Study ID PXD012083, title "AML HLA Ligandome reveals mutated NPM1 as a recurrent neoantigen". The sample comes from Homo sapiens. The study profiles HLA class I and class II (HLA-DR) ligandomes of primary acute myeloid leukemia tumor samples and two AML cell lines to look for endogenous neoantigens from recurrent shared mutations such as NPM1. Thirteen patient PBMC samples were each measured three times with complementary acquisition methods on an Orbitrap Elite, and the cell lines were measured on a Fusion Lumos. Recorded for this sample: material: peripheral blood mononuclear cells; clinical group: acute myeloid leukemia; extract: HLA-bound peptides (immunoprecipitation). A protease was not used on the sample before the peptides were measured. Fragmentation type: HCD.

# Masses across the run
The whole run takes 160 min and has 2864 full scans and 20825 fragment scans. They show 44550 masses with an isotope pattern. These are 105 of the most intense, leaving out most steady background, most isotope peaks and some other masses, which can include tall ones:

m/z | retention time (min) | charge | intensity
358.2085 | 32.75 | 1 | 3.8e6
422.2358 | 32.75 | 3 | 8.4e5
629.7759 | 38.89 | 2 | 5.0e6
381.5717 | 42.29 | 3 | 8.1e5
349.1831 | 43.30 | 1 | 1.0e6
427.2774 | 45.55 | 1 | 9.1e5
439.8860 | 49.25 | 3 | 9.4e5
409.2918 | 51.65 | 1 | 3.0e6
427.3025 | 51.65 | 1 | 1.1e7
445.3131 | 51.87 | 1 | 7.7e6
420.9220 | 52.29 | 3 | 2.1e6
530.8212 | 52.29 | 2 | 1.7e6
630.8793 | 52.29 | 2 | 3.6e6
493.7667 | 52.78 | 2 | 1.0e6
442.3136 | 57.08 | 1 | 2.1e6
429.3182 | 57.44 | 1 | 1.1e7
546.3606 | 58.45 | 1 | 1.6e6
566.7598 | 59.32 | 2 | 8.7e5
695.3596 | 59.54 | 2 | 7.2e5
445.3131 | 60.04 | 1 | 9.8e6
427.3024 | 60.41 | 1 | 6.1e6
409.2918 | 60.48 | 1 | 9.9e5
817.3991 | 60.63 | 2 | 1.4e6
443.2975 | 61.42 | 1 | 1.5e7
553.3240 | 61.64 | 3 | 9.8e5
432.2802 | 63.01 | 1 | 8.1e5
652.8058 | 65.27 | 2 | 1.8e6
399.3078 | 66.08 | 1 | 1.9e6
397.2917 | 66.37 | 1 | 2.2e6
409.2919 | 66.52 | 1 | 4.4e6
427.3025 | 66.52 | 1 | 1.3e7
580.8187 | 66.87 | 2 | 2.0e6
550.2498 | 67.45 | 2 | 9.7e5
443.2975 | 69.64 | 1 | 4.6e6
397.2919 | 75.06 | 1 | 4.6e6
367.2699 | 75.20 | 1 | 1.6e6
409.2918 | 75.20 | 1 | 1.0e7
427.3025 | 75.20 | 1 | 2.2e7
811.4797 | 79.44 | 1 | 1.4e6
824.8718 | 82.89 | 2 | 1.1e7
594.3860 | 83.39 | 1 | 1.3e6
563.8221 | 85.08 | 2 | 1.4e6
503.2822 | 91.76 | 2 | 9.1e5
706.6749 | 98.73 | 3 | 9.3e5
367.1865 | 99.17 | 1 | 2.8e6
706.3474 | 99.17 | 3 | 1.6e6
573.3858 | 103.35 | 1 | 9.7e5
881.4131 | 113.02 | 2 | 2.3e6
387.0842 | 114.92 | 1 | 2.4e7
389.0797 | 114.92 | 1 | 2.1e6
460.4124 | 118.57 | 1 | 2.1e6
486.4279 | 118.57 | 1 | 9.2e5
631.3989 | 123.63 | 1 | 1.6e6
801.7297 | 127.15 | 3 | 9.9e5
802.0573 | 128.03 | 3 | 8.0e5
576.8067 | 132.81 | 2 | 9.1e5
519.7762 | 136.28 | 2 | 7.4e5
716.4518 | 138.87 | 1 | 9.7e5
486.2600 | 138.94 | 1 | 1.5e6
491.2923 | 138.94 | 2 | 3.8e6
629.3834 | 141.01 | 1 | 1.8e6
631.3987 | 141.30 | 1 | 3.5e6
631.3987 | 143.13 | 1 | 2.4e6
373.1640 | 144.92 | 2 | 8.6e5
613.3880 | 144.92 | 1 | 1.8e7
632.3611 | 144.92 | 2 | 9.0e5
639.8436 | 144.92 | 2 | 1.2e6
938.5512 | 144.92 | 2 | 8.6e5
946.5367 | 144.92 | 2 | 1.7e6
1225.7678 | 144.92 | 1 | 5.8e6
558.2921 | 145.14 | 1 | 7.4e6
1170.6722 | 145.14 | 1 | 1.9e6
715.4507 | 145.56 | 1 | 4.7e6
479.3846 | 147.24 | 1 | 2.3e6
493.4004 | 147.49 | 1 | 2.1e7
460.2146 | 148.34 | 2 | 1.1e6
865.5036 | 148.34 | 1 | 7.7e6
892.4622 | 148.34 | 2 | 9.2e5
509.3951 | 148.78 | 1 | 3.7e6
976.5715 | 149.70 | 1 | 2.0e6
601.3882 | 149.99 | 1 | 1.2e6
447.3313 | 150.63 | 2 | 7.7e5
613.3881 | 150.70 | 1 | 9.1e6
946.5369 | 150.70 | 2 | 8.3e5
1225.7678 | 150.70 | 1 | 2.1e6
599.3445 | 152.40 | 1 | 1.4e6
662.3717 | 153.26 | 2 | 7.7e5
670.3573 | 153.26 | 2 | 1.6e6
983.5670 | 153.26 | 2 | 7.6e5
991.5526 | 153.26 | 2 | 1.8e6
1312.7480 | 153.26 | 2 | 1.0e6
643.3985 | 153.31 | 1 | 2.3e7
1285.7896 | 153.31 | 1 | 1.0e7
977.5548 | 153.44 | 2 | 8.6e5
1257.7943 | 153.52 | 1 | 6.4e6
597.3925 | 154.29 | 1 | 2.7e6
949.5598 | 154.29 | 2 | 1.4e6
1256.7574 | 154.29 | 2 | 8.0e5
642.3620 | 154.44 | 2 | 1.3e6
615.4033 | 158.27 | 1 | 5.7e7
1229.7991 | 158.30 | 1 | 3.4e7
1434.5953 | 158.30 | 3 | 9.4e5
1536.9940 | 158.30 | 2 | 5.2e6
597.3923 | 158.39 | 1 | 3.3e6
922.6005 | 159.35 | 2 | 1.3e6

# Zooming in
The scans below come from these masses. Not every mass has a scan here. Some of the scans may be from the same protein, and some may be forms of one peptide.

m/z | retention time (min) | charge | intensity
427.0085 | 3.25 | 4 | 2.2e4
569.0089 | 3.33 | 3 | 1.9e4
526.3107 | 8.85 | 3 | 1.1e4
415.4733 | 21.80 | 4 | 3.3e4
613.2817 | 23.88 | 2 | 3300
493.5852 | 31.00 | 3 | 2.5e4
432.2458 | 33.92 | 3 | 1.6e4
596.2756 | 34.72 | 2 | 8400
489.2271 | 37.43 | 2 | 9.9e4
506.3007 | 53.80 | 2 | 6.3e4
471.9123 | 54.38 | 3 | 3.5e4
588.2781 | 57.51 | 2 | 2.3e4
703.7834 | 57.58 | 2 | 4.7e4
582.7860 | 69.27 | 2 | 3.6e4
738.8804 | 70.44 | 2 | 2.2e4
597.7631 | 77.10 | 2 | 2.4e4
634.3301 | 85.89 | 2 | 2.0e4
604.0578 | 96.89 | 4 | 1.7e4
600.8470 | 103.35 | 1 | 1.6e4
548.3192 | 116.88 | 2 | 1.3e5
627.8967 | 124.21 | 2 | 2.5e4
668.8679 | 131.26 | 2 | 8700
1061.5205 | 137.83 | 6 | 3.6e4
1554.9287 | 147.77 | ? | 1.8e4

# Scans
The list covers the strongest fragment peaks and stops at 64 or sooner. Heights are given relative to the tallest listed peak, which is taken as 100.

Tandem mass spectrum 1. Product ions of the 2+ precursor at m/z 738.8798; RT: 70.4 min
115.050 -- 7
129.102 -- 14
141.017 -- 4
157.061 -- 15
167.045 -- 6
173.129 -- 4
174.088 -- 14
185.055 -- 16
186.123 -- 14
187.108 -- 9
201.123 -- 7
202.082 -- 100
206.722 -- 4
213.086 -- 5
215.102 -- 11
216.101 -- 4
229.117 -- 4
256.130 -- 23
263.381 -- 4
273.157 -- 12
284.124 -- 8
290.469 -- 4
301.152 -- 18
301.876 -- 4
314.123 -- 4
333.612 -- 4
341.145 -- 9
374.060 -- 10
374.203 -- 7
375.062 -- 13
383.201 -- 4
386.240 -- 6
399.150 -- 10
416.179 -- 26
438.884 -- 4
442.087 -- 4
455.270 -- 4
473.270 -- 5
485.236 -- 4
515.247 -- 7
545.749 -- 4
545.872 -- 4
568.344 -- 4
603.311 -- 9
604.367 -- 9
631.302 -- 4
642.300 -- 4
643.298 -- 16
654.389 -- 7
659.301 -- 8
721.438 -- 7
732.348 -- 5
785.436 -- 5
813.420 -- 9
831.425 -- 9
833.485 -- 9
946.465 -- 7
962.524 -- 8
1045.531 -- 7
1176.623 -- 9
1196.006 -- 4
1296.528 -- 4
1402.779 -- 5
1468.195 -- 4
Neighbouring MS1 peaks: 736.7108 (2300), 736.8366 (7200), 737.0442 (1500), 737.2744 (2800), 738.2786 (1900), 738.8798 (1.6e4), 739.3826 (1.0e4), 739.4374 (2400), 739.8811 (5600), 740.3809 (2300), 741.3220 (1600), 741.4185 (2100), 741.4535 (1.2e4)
Explained peaks: internal-TV-28 at 173.129, a2 at 174.088, b2-17 at 185.055, internal-GK at 186.123, internal-VD-28 at 187.108, internal-TV at 201.123, b2 at 202.082, internal-VD at 215.102, internal-QS at 216.101, a3 at 273.157, b3-17 at 284.124, b3 at 301.152, internal-SGKT at 374.203, internal-GKTV at 386.240, b4-17 at 399.150, b4 at 416.179, b5 at 515.247, y6 at 604.367, y8 at 833.485, y9 at 962.524, y11 at 1176.623
Leading candidate: SNVDVETQSGKTVI, very likely

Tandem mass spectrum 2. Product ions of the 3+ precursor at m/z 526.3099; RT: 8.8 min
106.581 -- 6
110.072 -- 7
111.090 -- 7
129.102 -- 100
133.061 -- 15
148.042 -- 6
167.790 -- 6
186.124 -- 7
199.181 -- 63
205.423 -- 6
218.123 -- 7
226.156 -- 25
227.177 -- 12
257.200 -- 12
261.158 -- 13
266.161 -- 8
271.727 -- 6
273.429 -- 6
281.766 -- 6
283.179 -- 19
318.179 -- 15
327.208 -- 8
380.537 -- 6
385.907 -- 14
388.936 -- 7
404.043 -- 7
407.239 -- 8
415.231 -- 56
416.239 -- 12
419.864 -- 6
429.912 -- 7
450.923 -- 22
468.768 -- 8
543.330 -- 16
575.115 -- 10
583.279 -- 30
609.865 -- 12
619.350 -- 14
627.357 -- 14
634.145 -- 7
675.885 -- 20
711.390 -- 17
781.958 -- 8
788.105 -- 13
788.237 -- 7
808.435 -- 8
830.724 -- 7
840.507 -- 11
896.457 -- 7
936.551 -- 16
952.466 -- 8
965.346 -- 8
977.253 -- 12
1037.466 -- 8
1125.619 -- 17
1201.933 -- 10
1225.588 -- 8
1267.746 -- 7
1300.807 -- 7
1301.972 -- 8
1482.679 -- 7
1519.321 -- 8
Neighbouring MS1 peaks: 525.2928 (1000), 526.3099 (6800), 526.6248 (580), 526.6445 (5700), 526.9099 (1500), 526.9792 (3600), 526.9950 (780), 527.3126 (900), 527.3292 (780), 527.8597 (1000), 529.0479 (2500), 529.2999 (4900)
Explained peaks: imm. H at 110.072, y1 at 133.061, a2 at 199.181, b2 at 227.177, y2 at 261.158, internal-KPG at 283.179, y3 at 318.179, y4 at 415.231, y12^3 at 450.923, y5 at 543.330, y11^2 at 627.357, y12^2 at 675.885, y8 at 896.457, y10 at 1125.619
Leading candidate: LLPKKTESHKPGKN, near certain

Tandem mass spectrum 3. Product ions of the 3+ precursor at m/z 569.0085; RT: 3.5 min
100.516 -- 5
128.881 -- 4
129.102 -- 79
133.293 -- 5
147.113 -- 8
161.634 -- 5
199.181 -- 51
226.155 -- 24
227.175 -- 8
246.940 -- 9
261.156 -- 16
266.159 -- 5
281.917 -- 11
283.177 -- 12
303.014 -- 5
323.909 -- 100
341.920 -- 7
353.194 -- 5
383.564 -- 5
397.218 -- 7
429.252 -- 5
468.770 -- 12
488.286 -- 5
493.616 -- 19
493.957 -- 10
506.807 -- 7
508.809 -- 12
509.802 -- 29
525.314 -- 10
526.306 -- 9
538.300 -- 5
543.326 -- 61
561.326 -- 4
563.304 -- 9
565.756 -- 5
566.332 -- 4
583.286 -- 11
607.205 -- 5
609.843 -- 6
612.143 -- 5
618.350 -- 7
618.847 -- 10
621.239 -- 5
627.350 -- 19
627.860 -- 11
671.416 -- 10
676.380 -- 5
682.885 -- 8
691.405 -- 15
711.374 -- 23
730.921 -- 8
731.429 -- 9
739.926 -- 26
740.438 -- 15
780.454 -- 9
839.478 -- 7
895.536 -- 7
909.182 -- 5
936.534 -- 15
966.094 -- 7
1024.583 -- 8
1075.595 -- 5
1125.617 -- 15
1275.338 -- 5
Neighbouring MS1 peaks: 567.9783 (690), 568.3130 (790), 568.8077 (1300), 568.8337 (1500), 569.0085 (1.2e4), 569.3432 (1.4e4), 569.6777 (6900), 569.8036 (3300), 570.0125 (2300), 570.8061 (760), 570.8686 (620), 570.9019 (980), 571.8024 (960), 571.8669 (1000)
Against scan 2, the neutral mass is about 128.10 Da heavier. Shared peaks include scan 2's b2. Moved by the same mass, divided by the ion's charge: scan 2's y1 to 261.156 (y2 here), y4 to 543.326 (y5 here), y5 to 671.416 (y6 here), y11^2 to 691.405 (y12^2 here), y12^2 to 739.926 (y13^2 here).
Explained peaks: y1-18 at 129.102, y1 at 147.113, a2 at 199.181, b2 at 227.175, y2 at 261.156, internal-KPG at 283.177, internal-SHK at 353.194, internal-PGKN at 397.218, y4-17 at 429.252, y5-17 at 526.306, y5 at 543.326, y10^2 at 563.304, y11-18^2 at 618.350, y11-17^2 at 618.847, y11^2 at 627.350, y6 at 671.416, y12-17^2 at 682.885, y12^2 at 691.405, y13-18^2 at 730.921, y13-18^2+i at 731.429, y13^2 at 739.926, y10 at 1125.617
Leading candidate: LLPKKTESHKPGKNK, near certain

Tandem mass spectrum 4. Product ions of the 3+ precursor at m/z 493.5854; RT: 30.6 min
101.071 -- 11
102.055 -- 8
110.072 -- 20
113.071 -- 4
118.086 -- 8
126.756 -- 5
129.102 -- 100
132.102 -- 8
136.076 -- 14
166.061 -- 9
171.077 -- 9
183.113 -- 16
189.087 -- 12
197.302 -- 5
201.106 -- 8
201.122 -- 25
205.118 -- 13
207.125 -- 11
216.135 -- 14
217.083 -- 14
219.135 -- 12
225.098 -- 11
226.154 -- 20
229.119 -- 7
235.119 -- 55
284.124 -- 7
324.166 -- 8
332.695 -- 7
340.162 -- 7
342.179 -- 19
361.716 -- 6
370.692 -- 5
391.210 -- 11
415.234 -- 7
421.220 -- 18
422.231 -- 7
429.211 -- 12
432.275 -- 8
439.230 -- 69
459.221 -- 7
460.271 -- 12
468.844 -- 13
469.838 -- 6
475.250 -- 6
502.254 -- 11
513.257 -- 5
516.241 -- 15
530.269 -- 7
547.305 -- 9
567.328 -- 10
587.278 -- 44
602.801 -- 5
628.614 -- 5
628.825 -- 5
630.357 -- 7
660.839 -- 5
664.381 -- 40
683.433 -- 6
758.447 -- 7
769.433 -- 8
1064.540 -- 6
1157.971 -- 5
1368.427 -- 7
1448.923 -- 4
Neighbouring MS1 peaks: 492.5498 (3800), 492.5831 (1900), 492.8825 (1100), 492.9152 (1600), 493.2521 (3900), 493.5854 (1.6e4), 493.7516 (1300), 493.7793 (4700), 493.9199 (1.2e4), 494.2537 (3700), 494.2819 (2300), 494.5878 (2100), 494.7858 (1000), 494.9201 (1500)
Explained peaks: imm. Q at 101.071, imm. H at 110.072, y1 at 118.086, y2 at 205.118, y3-18 at 324.166, y6^2 at 332.695, y3 at 342.179, b4 at 415.234, y4-18 at 421.220, internal-KQDG at 429.211, y4 at 439.230, internal-SKQD at 459.221, internal-PKPH at 460.271, y9^2 at 475.250, y5 at 567.328, b6 at 587.278, b12-18^2 at 628.825, y12^2 at 660.839, y6 at 664.381, y10 at 1064.540
Leading candidate: ASKQDGPMPKPHSV, near certain

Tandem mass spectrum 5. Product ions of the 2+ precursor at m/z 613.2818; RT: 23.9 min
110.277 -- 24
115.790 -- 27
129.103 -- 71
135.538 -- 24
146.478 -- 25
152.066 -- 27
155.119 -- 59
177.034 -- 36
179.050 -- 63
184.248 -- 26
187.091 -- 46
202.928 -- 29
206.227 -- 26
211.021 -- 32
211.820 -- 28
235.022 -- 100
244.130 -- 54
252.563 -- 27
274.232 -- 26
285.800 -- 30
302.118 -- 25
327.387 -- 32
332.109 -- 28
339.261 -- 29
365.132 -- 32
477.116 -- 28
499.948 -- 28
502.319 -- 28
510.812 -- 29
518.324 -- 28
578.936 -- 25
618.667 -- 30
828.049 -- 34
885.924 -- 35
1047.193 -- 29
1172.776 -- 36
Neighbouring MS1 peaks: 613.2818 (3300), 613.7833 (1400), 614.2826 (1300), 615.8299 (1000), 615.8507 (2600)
Explained peaks: no ion series assigned
Leading candidate: no confident match

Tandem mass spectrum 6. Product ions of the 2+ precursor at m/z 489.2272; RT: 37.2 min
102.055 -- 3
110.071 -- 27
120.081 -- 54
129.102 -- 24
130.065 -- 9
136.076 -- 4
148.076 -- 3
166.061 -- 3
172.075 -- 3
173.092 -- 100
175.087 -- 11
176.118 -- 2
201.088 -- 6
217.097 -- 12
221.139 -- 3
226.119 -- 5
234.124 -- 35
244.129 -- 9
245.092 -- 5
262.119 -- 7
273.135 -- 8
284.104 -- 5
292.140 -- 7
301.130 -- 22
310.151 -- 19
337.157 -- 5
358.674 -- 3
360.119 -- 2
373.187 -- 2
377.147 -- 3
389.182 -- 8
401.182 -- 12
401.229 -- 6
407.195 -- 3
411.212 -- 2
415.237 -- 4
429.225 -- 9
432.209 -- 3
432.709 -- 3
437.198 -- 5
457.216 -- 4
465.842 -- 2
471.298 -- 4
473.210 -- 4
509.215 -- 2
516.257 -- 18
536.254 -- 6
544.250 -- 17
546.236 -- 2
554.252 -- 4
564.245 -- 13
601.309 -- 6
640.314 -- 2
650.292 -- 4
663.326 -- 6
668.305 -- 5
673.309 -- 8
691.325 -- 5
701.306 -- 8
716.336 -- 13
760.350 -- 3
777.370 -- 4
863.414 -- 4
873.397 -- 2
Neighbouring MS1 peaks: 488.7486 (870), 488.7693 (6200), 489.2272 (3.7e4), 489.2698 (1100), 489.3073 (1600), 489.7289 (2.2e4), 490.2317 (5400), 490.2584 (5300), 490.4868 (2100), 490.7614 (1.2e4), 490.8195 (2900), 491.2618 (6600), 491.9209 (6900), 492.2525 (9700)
Explained peaks: imm. H at 110.071, imm. F at 120.081, imm. Y at 136.076, y2 at 173.092, a2 at 234.124, internal-DK at 244.129, b2-17 at 245.092, b2 at 262.119, internal-YH-28 at 273.135, y3-18 at 292.140, internal-YH at 301.130, y3 at 310.151, y6^2 at 358.674, b3-17 at 360.119, b3 at 377.147, internal-DKY at 407.195, internal-KYH at 429.225, y7^2 at 432.209, y7^2+i at 432.709, y4 at 473.210, internal-DKYH at 544.250, y5 at 601.309, a5 at 640.314, b5-18 at 650.292, b5 at 668.305, y6 at 716.336, y7 at 863.414
Leading candidate: NFDKYHPG, near certain

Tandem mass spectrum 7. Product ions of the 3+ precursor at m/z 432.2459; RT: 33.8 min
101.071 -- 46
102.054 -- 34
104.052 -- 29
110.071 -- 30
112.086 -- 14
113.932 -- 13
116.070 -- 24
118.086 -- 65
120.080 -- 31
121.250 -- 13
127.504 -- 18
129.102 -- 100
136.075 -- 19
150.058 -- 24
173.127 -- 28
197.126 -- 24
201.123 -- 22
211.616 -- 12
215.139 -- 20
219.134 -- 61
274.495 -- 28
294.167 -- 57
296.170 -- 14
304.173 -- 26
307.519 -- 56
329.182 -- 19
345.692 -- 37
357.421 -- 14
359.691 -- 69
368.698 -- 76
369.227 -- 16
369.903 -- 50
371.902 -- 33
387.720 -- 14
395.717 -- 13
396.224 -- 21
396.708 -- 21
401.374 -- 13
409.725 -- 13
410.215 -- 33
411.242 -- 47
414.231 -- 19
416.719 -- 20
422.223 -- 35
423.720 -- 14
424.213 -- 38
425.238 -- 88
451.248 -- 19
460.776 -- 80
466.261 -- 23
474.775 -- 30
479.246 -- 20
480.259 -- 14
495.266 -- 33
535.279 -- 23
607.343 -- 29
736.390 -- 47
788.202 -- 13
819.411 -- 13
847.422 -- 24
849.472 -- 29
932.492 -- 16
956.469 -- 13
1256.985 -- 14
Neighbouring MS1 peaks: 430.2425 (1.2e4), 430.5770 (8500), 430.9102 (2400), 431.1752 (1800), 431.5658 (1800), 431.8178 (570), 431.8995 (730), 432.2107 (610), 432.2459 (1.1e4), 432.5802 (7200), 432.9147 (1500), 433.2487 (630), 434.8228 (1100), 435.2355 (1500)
Explained peaks: imm. Q at 101.071, imm. E at 102.054, imm. H at 110.071, imm. R-17 at 112.086, y1 at 118.086, y2-18 at 201.123, b3^2 at 211.616, y2 at 219.134, b2 at 294.167, b5^2 at 304.173, y3-18 at 329.182, b6-18^2 at 359.691, b6^2 at 368.698, b7-17^2 at 416.719, b3 at 422.223, b7^2 at 425.238, b8-17^2 at 466.261, b8^2 at 474.775, b4 at 479.246, b5 at 607.343, b6 at 736.390, b7 at 849.472
Leading candidate: RHQGKELVQTV, near certain

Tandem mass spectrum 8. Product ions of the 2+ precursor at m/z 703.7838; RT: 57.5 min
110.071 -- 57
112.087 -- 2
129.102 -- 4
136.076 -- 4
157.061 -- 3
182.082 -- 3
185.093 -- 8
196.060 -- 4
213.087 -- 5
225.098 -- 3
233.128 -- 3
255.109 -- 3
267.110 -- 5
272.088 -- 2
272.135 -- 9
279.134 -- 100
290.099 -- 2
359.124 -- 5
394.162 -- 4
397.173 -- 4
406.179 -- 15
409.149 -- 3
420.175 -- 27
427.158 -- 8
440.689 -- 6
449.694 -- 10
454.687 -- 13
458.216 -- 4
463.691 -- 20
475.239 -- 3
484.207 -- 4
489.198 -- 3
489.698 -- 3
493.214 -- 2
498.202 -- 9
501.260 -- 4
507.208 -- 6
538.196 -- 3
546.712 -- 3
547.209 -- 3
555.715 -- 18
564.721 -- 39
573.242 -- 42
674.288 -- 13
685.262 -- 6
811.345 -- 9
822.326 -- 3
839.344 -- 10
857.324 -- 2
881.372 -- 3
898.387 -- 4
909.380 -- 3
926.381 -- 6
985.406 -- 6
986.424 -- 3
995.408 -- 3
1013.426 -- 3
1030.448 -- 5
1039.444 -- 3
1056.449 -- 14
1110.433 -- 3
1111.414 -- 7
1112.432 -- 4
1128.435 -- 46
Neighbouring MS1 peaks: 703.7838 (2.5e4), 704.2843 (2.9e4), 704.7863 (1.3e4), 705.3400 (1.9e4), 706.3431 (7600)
Explained peaks: imm. H at 110.071, imm. R-17 at 112.087, imm. Y at 136.076, y1 at 182.082, internal-DP-28 at 185.093, internal-DP at 213.087, internal-HS at 225.098, b2-17 at 255.109, internal-EH at 267.110, internal-SSD-18 at 272.088, b2 at 272.135, y2 at 279.134, internal-SSD at 290.099, y3 at 394.162, b6^2 at 420.175, internal-HSSD at 427.158, b7-18^2 at 454.687, b3 at 458.216, b7^2 at 463.691, b8-18^2 at 498.202, b8^2 at 507.208, b9-18^2 at 555.715, b9^2 at 564.721, b4 at 573.242, b5-17 at 685.262, a6 at 811.345, b6 at 839.344, a7 at 898.387, b7 at 926.381, b9-18 at 1110.433, b9-17 at 1111.414, b9 at 1128.435
Leading candidate: RDWDEHSSDPY, near certain

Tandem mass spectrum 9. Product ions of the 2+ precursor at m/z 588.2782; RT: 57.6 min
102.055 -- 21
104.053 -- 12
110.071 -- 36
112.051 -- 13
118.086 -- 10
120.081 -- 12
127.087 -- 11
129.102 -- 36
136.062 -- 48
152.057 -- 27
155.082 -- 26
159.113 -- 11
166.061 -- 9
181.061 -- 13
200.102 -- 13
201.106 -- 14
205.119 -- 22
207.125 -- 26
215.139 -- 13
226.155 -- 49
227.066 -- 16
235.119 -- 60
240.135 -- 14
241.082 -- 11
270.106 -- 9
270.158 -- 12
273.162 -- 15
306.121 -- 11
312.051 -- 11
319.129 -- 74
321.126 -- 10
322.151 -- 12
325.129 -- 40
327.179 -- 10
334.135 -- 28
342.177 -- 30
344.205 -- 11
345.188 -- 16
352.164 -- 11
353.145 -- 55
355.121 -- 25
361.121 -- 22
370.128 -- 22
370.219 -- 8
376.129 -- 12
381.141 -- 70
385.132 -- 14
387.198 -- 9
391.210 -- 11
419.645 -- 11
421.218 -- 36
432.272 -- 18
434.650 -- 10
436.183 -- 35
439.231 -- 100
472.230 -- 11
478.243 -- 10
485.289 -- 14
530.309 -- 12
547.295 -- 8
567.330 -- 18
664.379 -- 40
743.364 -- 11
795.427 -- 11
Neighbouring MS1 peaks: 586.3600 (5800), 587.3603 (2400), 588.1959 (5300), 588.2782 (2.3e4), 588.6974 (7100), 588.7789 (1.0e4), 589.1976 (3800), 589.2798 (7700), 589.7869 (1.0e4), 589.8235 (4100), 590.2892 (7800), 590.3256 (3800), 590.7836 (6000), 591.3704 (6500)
Relative to scan 4, the neutral mass is about 303.19 Da lighter. Shared peaks include that scan's y1, y2, y3, y4, y5 and y6.
Explained peaks: imm. M at 104.053, imm. H at 110.071, y1 at 118.086, y2 at 205.119, b2 at 227.066, internal-DGP at 270.106, internal-PHS at 322.151, y3 at 342.177, a4 at 353.145, b4 at 381.141, y4-18 at 421.218, y4 at 439.231, y5 at 567.330, y6 at 664.379, y7 at 795.427
Leading candidate: [-17.0265]-QDGPMPKPHSV, near certain

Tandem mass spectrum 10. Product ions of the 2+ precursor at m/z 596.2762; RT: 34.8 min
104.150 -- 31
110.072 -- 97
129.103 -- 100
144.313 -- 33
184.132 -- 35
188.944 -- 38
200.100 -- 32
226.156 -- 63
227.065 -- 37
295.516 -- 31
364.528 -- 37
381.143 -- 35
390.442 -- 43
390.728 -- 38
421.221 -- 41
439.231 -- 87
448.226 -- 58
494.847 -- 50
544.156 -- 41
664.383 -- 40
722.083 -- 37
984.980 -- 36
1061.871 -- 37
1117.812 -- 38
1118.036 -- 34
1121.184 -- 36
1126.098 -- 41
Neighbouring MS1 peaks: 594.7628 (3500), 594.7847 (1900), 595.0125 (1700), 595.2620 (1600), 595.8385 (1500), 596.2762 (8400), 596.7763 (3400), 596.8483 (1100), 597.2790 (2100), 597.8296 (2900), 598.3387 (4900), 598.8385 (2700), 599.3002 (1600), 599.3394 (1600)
Compared with scan 9, the neutral mass is about 16.00 Da heavier. Shared peaks include that scan's b2, b4, y4 and y6.
Explained peaks: imm. H at 110.072, b2 at 227.065, b4 at 381.143, y4-18 at 421.221, y4 at 439.231, y6 at 664.383
Leading candidate: [-17.0265]-QDGPM[+15.9949]PKPHSV, very likely

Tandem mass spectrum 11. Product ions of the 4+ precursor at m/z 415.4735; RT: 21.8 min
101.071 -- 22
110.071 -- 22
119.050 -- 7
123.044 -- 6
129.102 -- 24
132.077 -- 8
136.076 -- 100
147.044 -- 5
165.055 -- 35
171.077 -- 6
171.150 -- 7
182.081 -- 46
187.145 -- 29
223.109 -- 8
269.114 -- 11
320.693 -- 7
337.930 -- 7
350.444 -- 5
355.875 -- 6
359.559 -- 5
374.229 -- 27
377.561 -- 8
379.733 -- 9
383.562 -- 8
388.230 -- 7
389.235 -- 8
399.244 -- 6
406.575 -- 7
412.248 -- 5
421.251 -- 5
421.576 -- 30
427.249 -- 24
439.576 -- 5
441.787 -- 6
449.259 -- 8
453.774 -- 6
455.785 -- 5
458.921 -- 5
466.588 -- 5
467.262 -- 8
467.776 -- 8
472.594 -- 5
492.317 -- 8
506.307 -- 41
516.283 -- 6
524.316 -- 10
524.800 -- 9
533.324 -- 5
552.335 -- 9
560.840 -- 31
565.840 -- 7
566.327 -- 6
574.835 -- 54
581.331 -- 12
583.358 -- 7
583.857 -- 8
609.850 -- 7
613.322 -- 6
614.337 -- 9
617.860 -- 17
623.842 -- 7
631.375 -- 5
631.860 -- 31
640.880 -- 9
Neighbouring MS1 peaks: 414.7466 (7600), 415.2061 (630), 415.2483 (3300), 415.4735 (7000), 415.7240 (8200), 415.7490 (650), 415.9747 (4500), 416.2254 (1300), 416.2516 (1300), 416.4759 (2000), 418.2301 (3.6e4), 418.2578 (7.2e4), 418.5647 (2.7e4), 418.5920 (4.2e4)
Explained peaks: imm. Q at 101.071, imm. H at 110.071, imm. Y at 136.076, y1 at 182.081, a2 at 187.145, y2 at 269.114, b9^3 at 383.562, b10^3 at 421.576, b7^2 at 441.787, b8^2 at 506.307, b9-18^2 at 565.840, b9-17^2 at 566.327, b9^2 at 574.835, b10^2 at 631.860
Leading candidate: TLKQRRVEHNQSY, near certain

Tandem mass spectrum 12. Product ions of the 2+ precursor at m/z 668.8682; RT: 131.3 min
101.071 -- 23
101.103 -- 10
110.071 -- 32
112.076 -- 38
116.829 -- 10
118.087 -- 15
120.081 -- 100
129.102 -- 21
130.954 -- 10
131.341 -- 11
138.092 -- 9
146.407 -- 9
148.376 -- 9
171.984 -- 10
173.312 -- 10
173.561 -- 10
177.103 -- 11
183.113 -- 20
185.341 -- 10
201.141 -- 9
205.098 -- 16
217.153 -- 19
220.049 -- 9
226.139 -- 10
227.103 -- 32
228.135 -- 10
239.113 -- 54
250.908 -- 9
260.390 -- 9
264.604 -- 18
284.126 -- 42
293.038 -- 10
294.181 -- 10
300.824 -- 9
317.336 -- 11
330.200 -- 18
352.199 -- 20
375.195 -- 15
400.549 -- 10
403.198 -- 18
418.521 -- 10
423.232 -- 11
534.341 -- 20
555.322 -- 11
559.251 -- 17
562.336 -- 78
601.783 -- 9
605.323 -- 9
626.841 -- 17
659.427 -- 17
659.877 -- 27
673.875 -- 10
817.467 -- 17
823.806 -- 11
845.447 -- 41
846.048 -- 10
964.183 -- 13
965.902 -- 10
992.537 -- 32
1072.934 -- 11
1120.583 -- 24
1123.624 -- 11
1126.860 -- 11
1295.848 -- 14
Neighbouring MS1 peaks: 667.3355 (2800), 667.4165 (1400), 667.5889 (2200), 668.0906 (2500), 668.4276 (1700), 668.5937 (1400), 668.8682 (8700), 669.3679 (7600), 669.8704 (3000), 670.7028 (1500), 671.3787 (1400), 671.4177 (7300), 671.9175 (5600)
Explained peaks: imm. Q at 101.071, imm. H at 110.071, y1 at 118.087, imm. F at 120.081, y2 at 217.153, b2 at 239.113, internal-PEG at 284.126, b6^2 at 330.200, b3 at 352.199, b8^2 at 423.232, a5 at 534.341, internal-PEGFQ at 559.251, b5 at 562.336, b8 at 845.447, b9 at 992.537, b10 at 1120.583
Leading candidate: HTLPLPEGFQVV, very likely

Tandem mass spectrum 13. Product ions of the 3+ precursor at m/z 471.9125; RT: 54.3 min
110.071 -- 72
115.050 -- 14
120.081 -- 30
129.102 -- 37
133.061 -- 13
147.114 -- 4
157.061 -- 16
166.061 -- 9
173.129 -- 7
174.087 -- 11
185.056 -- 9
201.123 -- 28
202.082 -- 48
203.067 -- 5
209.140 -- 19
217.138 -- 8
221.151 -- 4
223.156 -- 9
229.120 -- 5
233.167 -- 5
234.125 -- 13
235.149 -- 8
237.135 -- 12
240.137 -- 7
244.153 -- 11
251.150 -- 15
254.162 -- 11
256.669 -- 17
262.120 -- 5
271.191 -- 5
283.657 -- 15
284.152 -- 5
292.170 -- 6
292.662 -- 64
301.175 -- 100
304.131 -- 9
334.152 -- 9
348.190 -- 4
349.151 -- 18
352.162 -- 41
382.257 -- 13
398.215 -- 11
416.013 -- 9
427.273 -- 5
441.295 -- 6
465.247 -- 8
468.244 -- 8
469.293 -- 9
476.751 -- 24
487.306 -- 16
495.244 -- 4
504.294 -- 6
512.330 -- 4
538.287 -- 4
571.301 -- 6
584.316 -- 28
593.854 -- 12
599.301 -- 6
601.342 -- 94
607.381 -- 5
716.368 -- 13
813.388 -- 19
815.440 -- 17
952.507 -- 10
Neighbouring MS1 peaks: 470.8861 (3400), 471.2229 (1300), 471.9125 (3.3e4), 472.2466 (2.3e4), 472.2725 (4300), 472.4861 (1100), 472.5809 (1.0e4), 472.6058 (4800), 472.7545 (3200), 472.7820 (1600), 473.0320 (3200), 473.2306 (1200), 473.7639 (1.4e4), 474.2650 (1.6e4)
Explained peaks: imm. H at 110.071, y1-18 at 115.050, imm. F at 120.081, y1 at 133.061, a2 at 174.087, b2-17 at 185.056, b2 at 202.082, y2-17 at 203.067, internal-HV-28 at 209.140, internal-LH-28 at 223.156, internal-NF-28 at 234.125, internal-HV at 237.135, internal-LH at 251.150, internal-PR at 254.162, internal-NF at 262.120, y5-18^2 at 292.170, y5-17^2 at 292.662, y5^2 at 301.175, y3 at 348.190, b3 at 349.151, internal-HVD at 352.162, internal-PRK at 382.257, internal-LHVD at 465.247, y8-17^2 at 468.244, y8^2 at 476.751, y4 at 504.294, a5 at 571.301, y5-17 at 584.316, b5 at 599.301, y5 at 601.342, y6 at 716.368, b7 at 813.388, y7 at 815.440, y8 at 952.507
Leading candidate: SNFLHVDPRKSN, near certain

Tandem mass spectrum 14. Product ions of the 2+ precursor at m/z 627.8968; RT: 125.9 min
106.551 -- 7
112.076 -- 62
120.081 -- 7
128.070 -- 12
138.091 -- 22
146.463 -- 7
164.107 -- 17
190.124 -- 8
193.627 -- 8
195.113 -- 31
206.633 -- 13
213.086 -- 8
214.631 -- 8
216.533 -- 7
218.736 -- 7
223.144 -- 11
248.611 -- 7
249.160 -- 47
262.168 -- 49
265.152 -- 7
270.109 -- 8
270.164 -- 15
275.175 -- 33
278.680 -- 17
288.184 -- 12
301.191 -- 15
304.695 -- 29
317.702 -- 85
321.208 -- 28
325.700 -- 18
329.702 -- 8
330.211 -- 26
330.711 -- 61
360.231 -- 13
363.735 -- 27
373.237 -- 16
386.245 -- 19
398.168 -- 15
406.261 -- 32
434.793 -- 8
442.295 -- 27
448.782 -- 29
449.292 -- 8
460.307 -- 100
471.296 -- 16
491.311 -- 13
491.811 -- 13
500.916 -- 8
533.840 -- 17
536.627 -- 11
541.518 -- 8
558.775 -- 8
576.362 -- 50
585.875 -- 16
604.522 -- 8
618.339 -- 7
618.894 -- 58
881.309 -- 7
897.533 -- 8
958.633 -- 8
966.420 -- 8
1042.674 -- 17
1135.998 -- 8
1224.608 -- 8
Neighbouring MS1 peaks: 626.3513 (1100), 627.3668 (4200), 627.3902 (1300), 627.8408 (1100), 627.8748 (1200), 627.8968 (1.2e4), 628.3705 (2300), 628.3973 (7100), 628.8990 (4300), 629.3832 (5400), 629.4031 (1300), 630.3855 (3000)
Explained peaks: no ion series assigned
Leading candidate: no peptide assigned

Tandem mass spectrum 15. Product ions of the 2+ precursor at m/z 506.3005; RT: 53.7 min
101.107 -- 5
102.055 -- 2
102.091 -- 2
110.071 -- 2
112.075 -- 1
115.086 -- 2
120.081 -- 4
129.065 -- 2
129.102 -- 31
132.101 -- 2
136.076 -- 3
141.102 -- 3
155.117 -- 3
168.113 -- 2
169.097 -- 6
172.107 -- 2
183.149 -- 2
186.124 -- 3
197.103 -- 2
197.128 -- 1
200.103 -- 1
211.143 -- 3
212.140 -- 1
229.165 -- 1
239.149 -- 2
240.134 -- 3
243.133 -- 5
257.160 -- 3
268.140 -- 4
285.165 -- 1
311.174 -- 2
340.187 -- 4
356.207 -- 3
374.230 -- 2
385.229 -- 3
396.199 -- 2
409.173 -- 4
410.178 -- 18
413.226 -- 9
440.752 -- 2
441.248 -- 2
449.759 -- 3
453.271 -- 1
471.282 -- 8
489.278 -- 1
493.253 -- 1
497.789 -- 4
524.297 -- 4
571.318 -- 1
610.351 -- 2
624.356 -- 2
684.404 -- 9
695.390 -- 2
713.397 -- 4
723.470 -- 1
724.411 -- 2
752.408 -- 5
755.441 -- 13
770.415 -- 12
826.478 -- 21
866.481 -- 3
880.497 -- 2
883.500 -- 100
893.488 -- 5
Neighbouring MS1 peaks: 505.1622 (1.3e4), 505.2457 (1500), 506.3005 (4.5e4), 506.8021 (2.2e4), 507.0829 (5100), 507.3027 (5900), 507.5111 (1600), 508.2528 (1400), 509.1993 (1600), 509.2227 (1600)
Explained peaks: a1 at 101.107, imm. E at 102.055, internal-GA at 129.065, y1 at 132.101, b2-18 at 168.113, b2-17 at 169.097, internal-PL-28 at 183.149, b2 at 186.124, internal-GAA at 200.103, internal-PL at 211.143, a3 at 229.165, b3-18 at 239.149, b3-17 at 240.134, y2-18 at 243.133, b3 at 257.160, internal-AGR at 285.165, b4-17 at 311.174, internal-PLE at 340.187, internal-AAGR at 356.207, y3 at 374.230, b9^2 at 440.752, y4-18 at 453.271, y4 at 471.282, precursor-17^2 at 497.789, b6-17 at 524.297, y5-17 at 610.351, y6 at 684.404, y7 at 755.441, y8 at 826.478, y9-17 at 866.481, b9 at 880.497, y9 at 883.500
Leading candidate: KGAAGRPLEL, near certain

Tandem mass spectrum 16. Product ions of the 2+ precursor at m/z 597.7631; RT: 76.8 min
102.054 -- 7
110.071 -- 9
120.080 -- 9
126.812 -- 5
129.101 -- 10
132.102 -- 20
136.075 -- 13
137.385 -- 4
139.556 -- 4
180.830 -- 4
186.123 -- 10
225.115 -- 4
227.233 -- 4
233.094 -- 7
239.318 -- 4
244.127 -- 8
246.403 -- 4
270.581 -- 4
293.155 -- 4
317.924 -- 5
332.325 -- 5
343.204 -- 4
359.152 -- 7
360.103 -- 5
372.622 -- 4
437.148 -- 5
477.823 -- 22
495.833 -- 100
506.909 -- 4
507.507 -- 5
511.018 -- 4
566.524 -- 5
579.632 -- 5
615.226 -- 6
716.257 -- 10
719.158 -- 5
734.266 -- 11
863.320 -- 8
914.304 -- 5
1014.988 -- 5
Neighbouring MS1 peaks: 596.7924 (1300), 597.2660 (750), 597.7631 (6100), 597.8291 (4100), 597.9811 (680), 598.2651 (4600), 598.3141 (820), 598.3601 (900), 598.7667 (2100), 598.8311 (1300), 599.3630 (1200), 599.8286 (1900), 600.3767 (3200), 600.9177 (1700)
Explained peaks: imm. E at 102.054, y1 at 132.102, b2 at 244.127, b3 at 359.152, b6-18 at 716.257, b6 at 734.266, b7 at 863.320
Leading candidate: KDDMDEEISI, near certain

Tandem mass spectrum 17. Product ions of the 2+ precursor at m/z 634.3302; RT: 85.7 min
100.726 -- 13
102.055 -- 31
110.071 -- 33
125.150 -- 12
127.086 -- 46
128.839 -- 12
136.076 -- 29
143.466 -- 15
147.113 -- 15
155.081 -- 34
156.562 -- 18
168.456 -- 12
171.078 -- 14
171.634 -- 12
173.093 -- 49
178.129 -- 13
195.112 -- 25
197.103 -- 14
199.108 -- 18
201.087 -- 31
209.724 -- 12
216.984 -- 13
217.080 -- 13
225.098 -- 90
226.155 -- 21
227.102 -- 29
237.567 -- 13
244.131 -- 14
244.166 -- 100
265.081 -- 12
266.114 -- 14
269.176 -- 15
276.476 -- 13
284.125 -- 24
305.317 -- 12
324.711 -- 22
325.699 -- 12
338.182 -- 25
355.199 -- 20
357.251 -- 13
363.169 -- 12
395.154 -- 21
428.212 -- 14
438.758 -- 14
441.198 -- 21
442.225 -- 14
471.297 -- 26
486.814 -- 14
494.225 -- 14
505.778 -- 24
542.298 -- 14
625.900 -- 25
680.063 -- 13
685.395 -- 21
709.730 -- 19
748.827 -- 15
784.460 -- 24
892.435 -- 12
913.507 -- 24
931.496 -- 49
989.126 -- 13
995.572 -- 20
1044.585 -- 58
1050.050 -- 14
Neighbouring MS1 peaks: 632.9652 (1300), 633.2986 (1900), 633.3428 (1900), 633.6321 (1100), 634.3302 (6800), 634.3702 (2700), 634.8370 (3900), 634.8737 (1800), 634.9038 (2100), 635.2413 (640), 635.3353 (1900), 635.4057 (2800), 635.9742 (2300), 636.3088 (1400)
Explained peaks: imm. E at 102.055, y1 at 147.113, a2 at 173.093, b2 at 201.087, y2-18 at 226.155, y2 at 244.166, internal-EGP-18 at 266.114, internal-EGP at 284.125, y3 at 357.251, internal-PEVD at 441.198, y4 at 471.297, y9^2 at 505.778, y6 at 685.395, y7 at 784.460, y8 at 913.507
Leading candidate: AEGPEVDVNLPK, near certain

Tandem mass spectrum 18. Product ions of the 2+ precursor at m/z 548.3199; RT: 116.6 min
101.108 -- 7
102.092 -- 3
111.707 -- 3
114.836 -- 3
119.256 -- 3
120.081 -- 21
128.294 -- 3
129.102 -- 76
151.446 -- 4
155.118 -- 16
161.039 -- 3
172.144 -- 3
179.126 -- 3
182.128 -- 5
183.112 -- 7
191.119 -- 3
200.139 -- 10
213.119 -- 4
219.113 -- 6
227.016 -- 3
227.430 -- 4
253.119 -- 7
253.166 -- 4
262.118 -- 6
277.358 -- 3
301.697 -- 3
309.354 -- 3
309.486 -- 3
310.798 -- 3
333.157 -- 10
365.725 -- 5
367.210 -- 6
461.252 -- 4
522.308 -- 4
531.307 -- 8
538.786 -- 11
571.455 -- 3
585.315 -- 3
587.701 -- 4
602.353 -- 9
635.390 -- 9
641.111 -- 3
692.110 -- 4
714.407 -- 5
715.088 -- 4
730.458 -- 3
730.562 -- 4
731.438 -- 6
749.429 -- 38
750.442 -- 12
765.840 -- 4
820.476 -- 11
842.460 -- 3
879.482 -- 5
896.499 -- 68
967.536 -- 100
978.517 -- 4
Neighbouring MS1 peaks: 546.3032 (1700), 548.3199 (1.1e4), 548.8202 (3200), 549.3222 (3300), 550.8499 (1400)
Explained peaks: a1 at 101.108, imm. F at 120.081, a2 at 172.144, b2-18 at 182.128, b2-17 at 183.112, internal-AF-28 at 191.119, b2 at 200.139, internal-AF at 219.113, y2 at 253.119, internal-FN at 262.118, internal-AFN at 333.157, b6^2 at 365.725, b4 at 461.252, y4 at 522.308, internal-FNLR at 531.307, y5 at 635.390, y6 at 749.429, y7-17 at 879.482, y7 at 896.499, y8 at 967.536
Leading candidate: KAFNLRISF, near certain

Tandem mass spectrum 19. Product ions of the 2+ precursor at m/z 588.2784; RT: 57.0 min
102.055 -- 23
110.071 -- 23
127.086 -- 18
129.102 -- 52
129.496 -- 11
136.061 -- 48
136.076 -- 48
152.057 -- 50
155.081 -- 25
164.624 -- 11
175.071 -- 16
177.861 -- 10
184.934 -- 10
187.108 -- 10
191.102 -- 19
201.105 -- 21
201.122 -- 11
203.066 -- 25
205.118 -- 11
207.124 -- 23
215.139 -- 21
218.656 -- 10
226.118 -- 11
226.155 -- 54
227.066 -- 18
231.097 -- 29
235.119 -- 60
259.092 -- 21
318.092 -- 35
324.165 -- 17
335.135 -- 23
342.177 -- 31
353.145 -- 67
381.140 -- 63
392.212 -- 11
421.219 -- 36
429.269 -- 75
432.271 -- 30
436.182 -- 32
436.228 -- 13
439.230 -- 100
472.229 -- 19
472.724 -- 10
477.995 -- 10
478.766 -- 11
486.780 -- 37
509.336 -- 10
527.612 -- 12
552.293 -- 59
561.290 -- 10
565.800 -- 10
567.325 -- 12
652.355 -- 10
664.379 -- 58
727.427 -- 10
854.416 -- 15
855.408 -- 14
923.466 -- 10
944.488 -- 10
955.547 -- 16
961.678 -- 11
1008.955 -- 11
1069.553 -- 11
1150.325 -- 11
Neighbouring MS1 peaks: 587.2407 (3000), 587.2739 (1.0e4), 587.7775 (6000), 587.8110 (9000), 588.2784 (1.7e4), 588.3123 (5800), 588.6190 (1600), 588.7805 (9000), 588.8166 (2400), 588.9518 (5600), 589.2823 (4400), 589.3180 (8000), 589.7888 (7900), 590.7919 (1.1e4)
Same precursor as scan 9. Shared peaks include scan 9's b2, b4, y2, y3, y4, y5 and y6.
Explained peaks: imm. H at 110.071, y2-18 at 187.108, y2 at 205.118, b2 at 227.066, y3-18 at 324.165, y3 at 342.177, a4 at 353.145, b4 at 381.140, y4-18 at 421.219, y4 at 439.230, y5 at 567.325, y6 at 664.379
Leading candidate: [-17.0265]-QDGPMPKPHSV, near certain

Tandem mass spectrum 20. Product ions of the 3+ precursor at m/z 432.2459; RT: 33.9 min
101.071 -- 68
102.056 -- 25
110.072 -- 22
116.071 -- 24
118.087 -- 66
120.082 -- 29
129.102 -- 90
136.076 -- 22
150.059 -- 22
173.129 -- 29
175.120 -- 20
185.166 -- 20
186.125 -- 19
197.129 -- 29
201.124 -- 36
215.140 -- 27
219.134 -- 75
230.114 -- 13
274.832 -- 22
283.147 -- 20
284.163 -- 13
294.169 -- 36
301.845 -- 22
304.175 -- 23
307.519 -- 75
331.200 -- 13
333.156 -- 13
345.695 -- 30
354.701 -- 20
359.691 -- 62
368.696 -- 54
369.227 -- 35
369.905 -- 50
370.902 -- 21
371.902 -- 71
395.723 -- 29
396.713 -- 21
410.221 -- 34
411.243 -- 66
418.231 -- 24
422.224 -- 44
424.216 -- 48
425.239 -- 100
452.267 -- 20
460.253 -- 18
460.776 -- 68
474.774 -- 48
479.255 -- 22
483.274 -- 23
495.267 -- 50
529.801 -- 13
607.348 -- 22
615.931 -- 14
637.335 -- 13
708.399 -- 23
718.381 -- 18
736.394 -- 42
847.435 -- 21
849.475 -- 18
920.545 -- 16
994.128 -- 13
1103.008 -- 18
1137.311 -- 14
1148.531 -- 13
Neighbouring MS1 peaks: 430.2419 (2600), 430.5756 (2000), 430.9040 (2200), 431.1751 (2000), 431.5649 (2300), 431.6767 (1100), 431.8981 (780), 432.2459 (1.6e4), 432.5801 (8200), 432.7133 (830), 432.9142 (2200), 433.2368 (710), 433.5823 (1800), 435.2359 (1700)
Same precursor as scan 7 and at about the same time. Recurring here: that scan's b5^2, b6, b6^2, b7, b7^2, b8^2, y1 and y2.
Explained peaks: imm. Q at 101.071, imm. E at 102.056, imm. H at 110.072, y1 at 118.087, y2-18 at 201.124, y2 at 219.134, b2 at 294.169, b5^2 at 304.175, b6-18^2 at 359.691, b6^2 at 368.696, b3 at 422.224, b7^2 at 425.239, b8^2 at 474.774, b4 at 479.255, b9-18^2 at 529.801, b5 at 607.348, b6-18 at 718.381, b6 at 736.394, b7 at 849.475
Leading candidate: RHQGKELVQTV, near certain

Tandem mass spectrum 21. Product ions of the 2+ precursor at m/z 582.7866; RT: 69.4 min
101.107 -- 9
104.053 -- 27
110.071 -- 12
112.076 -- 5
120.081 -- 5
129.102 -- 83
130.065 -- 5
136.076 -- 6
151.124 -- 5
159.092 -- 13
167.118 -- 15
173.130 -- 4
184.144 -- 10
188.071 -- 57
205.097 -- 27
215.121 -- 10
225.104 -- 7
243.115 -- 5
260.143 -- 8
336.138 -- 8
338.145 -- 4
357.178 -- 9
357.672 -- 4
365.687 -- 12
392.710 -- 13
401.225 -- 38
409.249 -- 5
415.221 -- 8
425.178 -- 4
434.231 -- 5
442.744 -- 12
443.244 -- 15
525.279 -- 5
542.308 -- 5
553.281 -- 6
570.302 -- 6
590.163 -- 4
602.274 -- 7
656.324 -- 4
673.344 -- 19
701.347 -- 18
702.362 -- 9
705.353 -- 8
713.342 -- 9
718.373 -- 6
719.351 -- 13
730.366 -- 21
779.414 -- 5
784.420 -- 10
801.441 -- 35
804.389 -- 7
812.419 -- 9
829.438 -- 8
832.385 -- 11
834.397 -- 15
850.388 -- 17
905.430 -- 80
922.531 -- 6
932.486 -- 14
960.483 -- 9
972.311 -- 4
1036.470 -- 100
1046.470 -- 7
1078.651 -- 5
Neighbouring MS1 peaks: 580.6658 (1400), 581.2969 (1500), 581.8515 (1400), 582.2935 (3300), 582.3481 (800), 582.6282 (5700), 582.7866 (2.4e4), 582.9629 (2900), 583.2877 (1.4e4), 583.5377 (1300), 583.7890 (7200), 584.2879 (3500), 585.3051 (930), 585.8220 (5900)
Explained peaks: a1 at 101.107, imm. M at 104.053, imm. W at 159.092, y1 at 205.097, b2-17 at 243.115, b2 at 260.143, y2 at 336.138, b6-17^2 at 357.178, b6^2 at 365.687, b7^2 at 415.221, y5 at 705.353, b6-17 at 713.342, b6 at 730.366, a7 at 801.441, b7 at 829.438, y6 at 834.397, y7 at 905.430, a8 at 932.486, b8 at 960.483, y8 at 1036.470
Leading candidate: KMAERNVMW, near certain

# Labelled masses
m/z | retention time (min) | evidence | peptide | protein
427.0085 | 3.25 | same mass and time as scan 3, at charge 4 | LLPKKTESHKPGKNK | H2AC21
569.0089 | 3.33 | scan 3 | LLPKKTESHKPGKNK | H2AC21
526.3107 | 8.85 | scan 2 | LLPKKTESHKPGKN | H2AC21
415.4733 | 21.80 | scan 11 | TLKQRRVEHNQSY | TMPO
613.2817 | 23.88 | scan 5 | no label | -
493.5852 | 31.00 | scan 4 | ASKQDGPMPKPHSV | VAPA
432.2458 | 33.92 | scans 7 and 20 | RHQGKELVQTV | THBS1
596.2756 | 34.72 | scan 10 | [-17.0265]-QDGPM[+15.9949]PKPHSV | VAPA
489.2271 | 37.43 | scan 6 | NFDKYHPG | RPL27A
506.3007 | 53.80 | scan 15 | KGAAGRPLEL | TMPO
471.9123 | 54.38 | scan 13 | SNFLHVDPRKSN | TMPO
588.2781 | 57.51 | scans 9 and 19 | [-17.0265]-QDGPMPKPHSV | VAPA
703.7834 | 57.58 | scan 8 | RDWDEHSSDPY | SRRT
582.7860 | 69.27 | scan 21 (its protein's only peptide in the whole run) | KMAERNVMW | XPNPEP1 (rests on one peptide)
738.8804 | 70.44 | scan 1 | SNVDVETQSGKTVI | AHNAK
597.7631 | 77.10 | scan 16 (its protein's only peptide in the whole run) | KDDMDEEISI | CLGN (rests on one peptide)
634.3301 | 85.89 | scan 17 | AEGPEVDVNLPK | AHNAK
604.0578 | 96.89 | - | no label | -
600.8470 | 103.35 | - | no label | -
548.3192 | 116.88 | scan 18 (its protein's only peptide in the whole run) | KAFNLRISF | UBE2L6 (rests on one peptide)
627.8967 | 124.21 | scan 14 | no label | -
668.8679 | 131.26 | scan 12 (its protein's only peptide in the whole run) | HTLPLPEGFQVV | CTCF (rests on one peptide)
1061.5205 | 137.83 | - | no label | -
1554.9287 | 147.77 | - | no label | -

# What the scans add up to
- Scans 1 and 17: 2 peptides of Neuroblast differentiation-associated protein AHNAK (AHNAK, Q09666). These scans cover residues 193-206 and 764-775 of its 5890 residues.
- Scans 2 and 3: 2 peptides of Histone H2A type 2-B (H2AC21, Q8IUE6). These scans cover residues 116-130 of its 130 residues.
- Scans 4, 9, 10 and 19: 2 peptides of Vesicle-associated membrane protein-associated protein A (VAPA, Q9P0L0). These scans cover residues 152-165 of its 249 residues.
- Scans 11, 13 and 15: 3 peptides of Lamina-associated polypeptide 2, isoforms beta/gamma (TMPO, P42167). These scans cover residues 211-223, 368-377 and 443-454 of its 454 residues.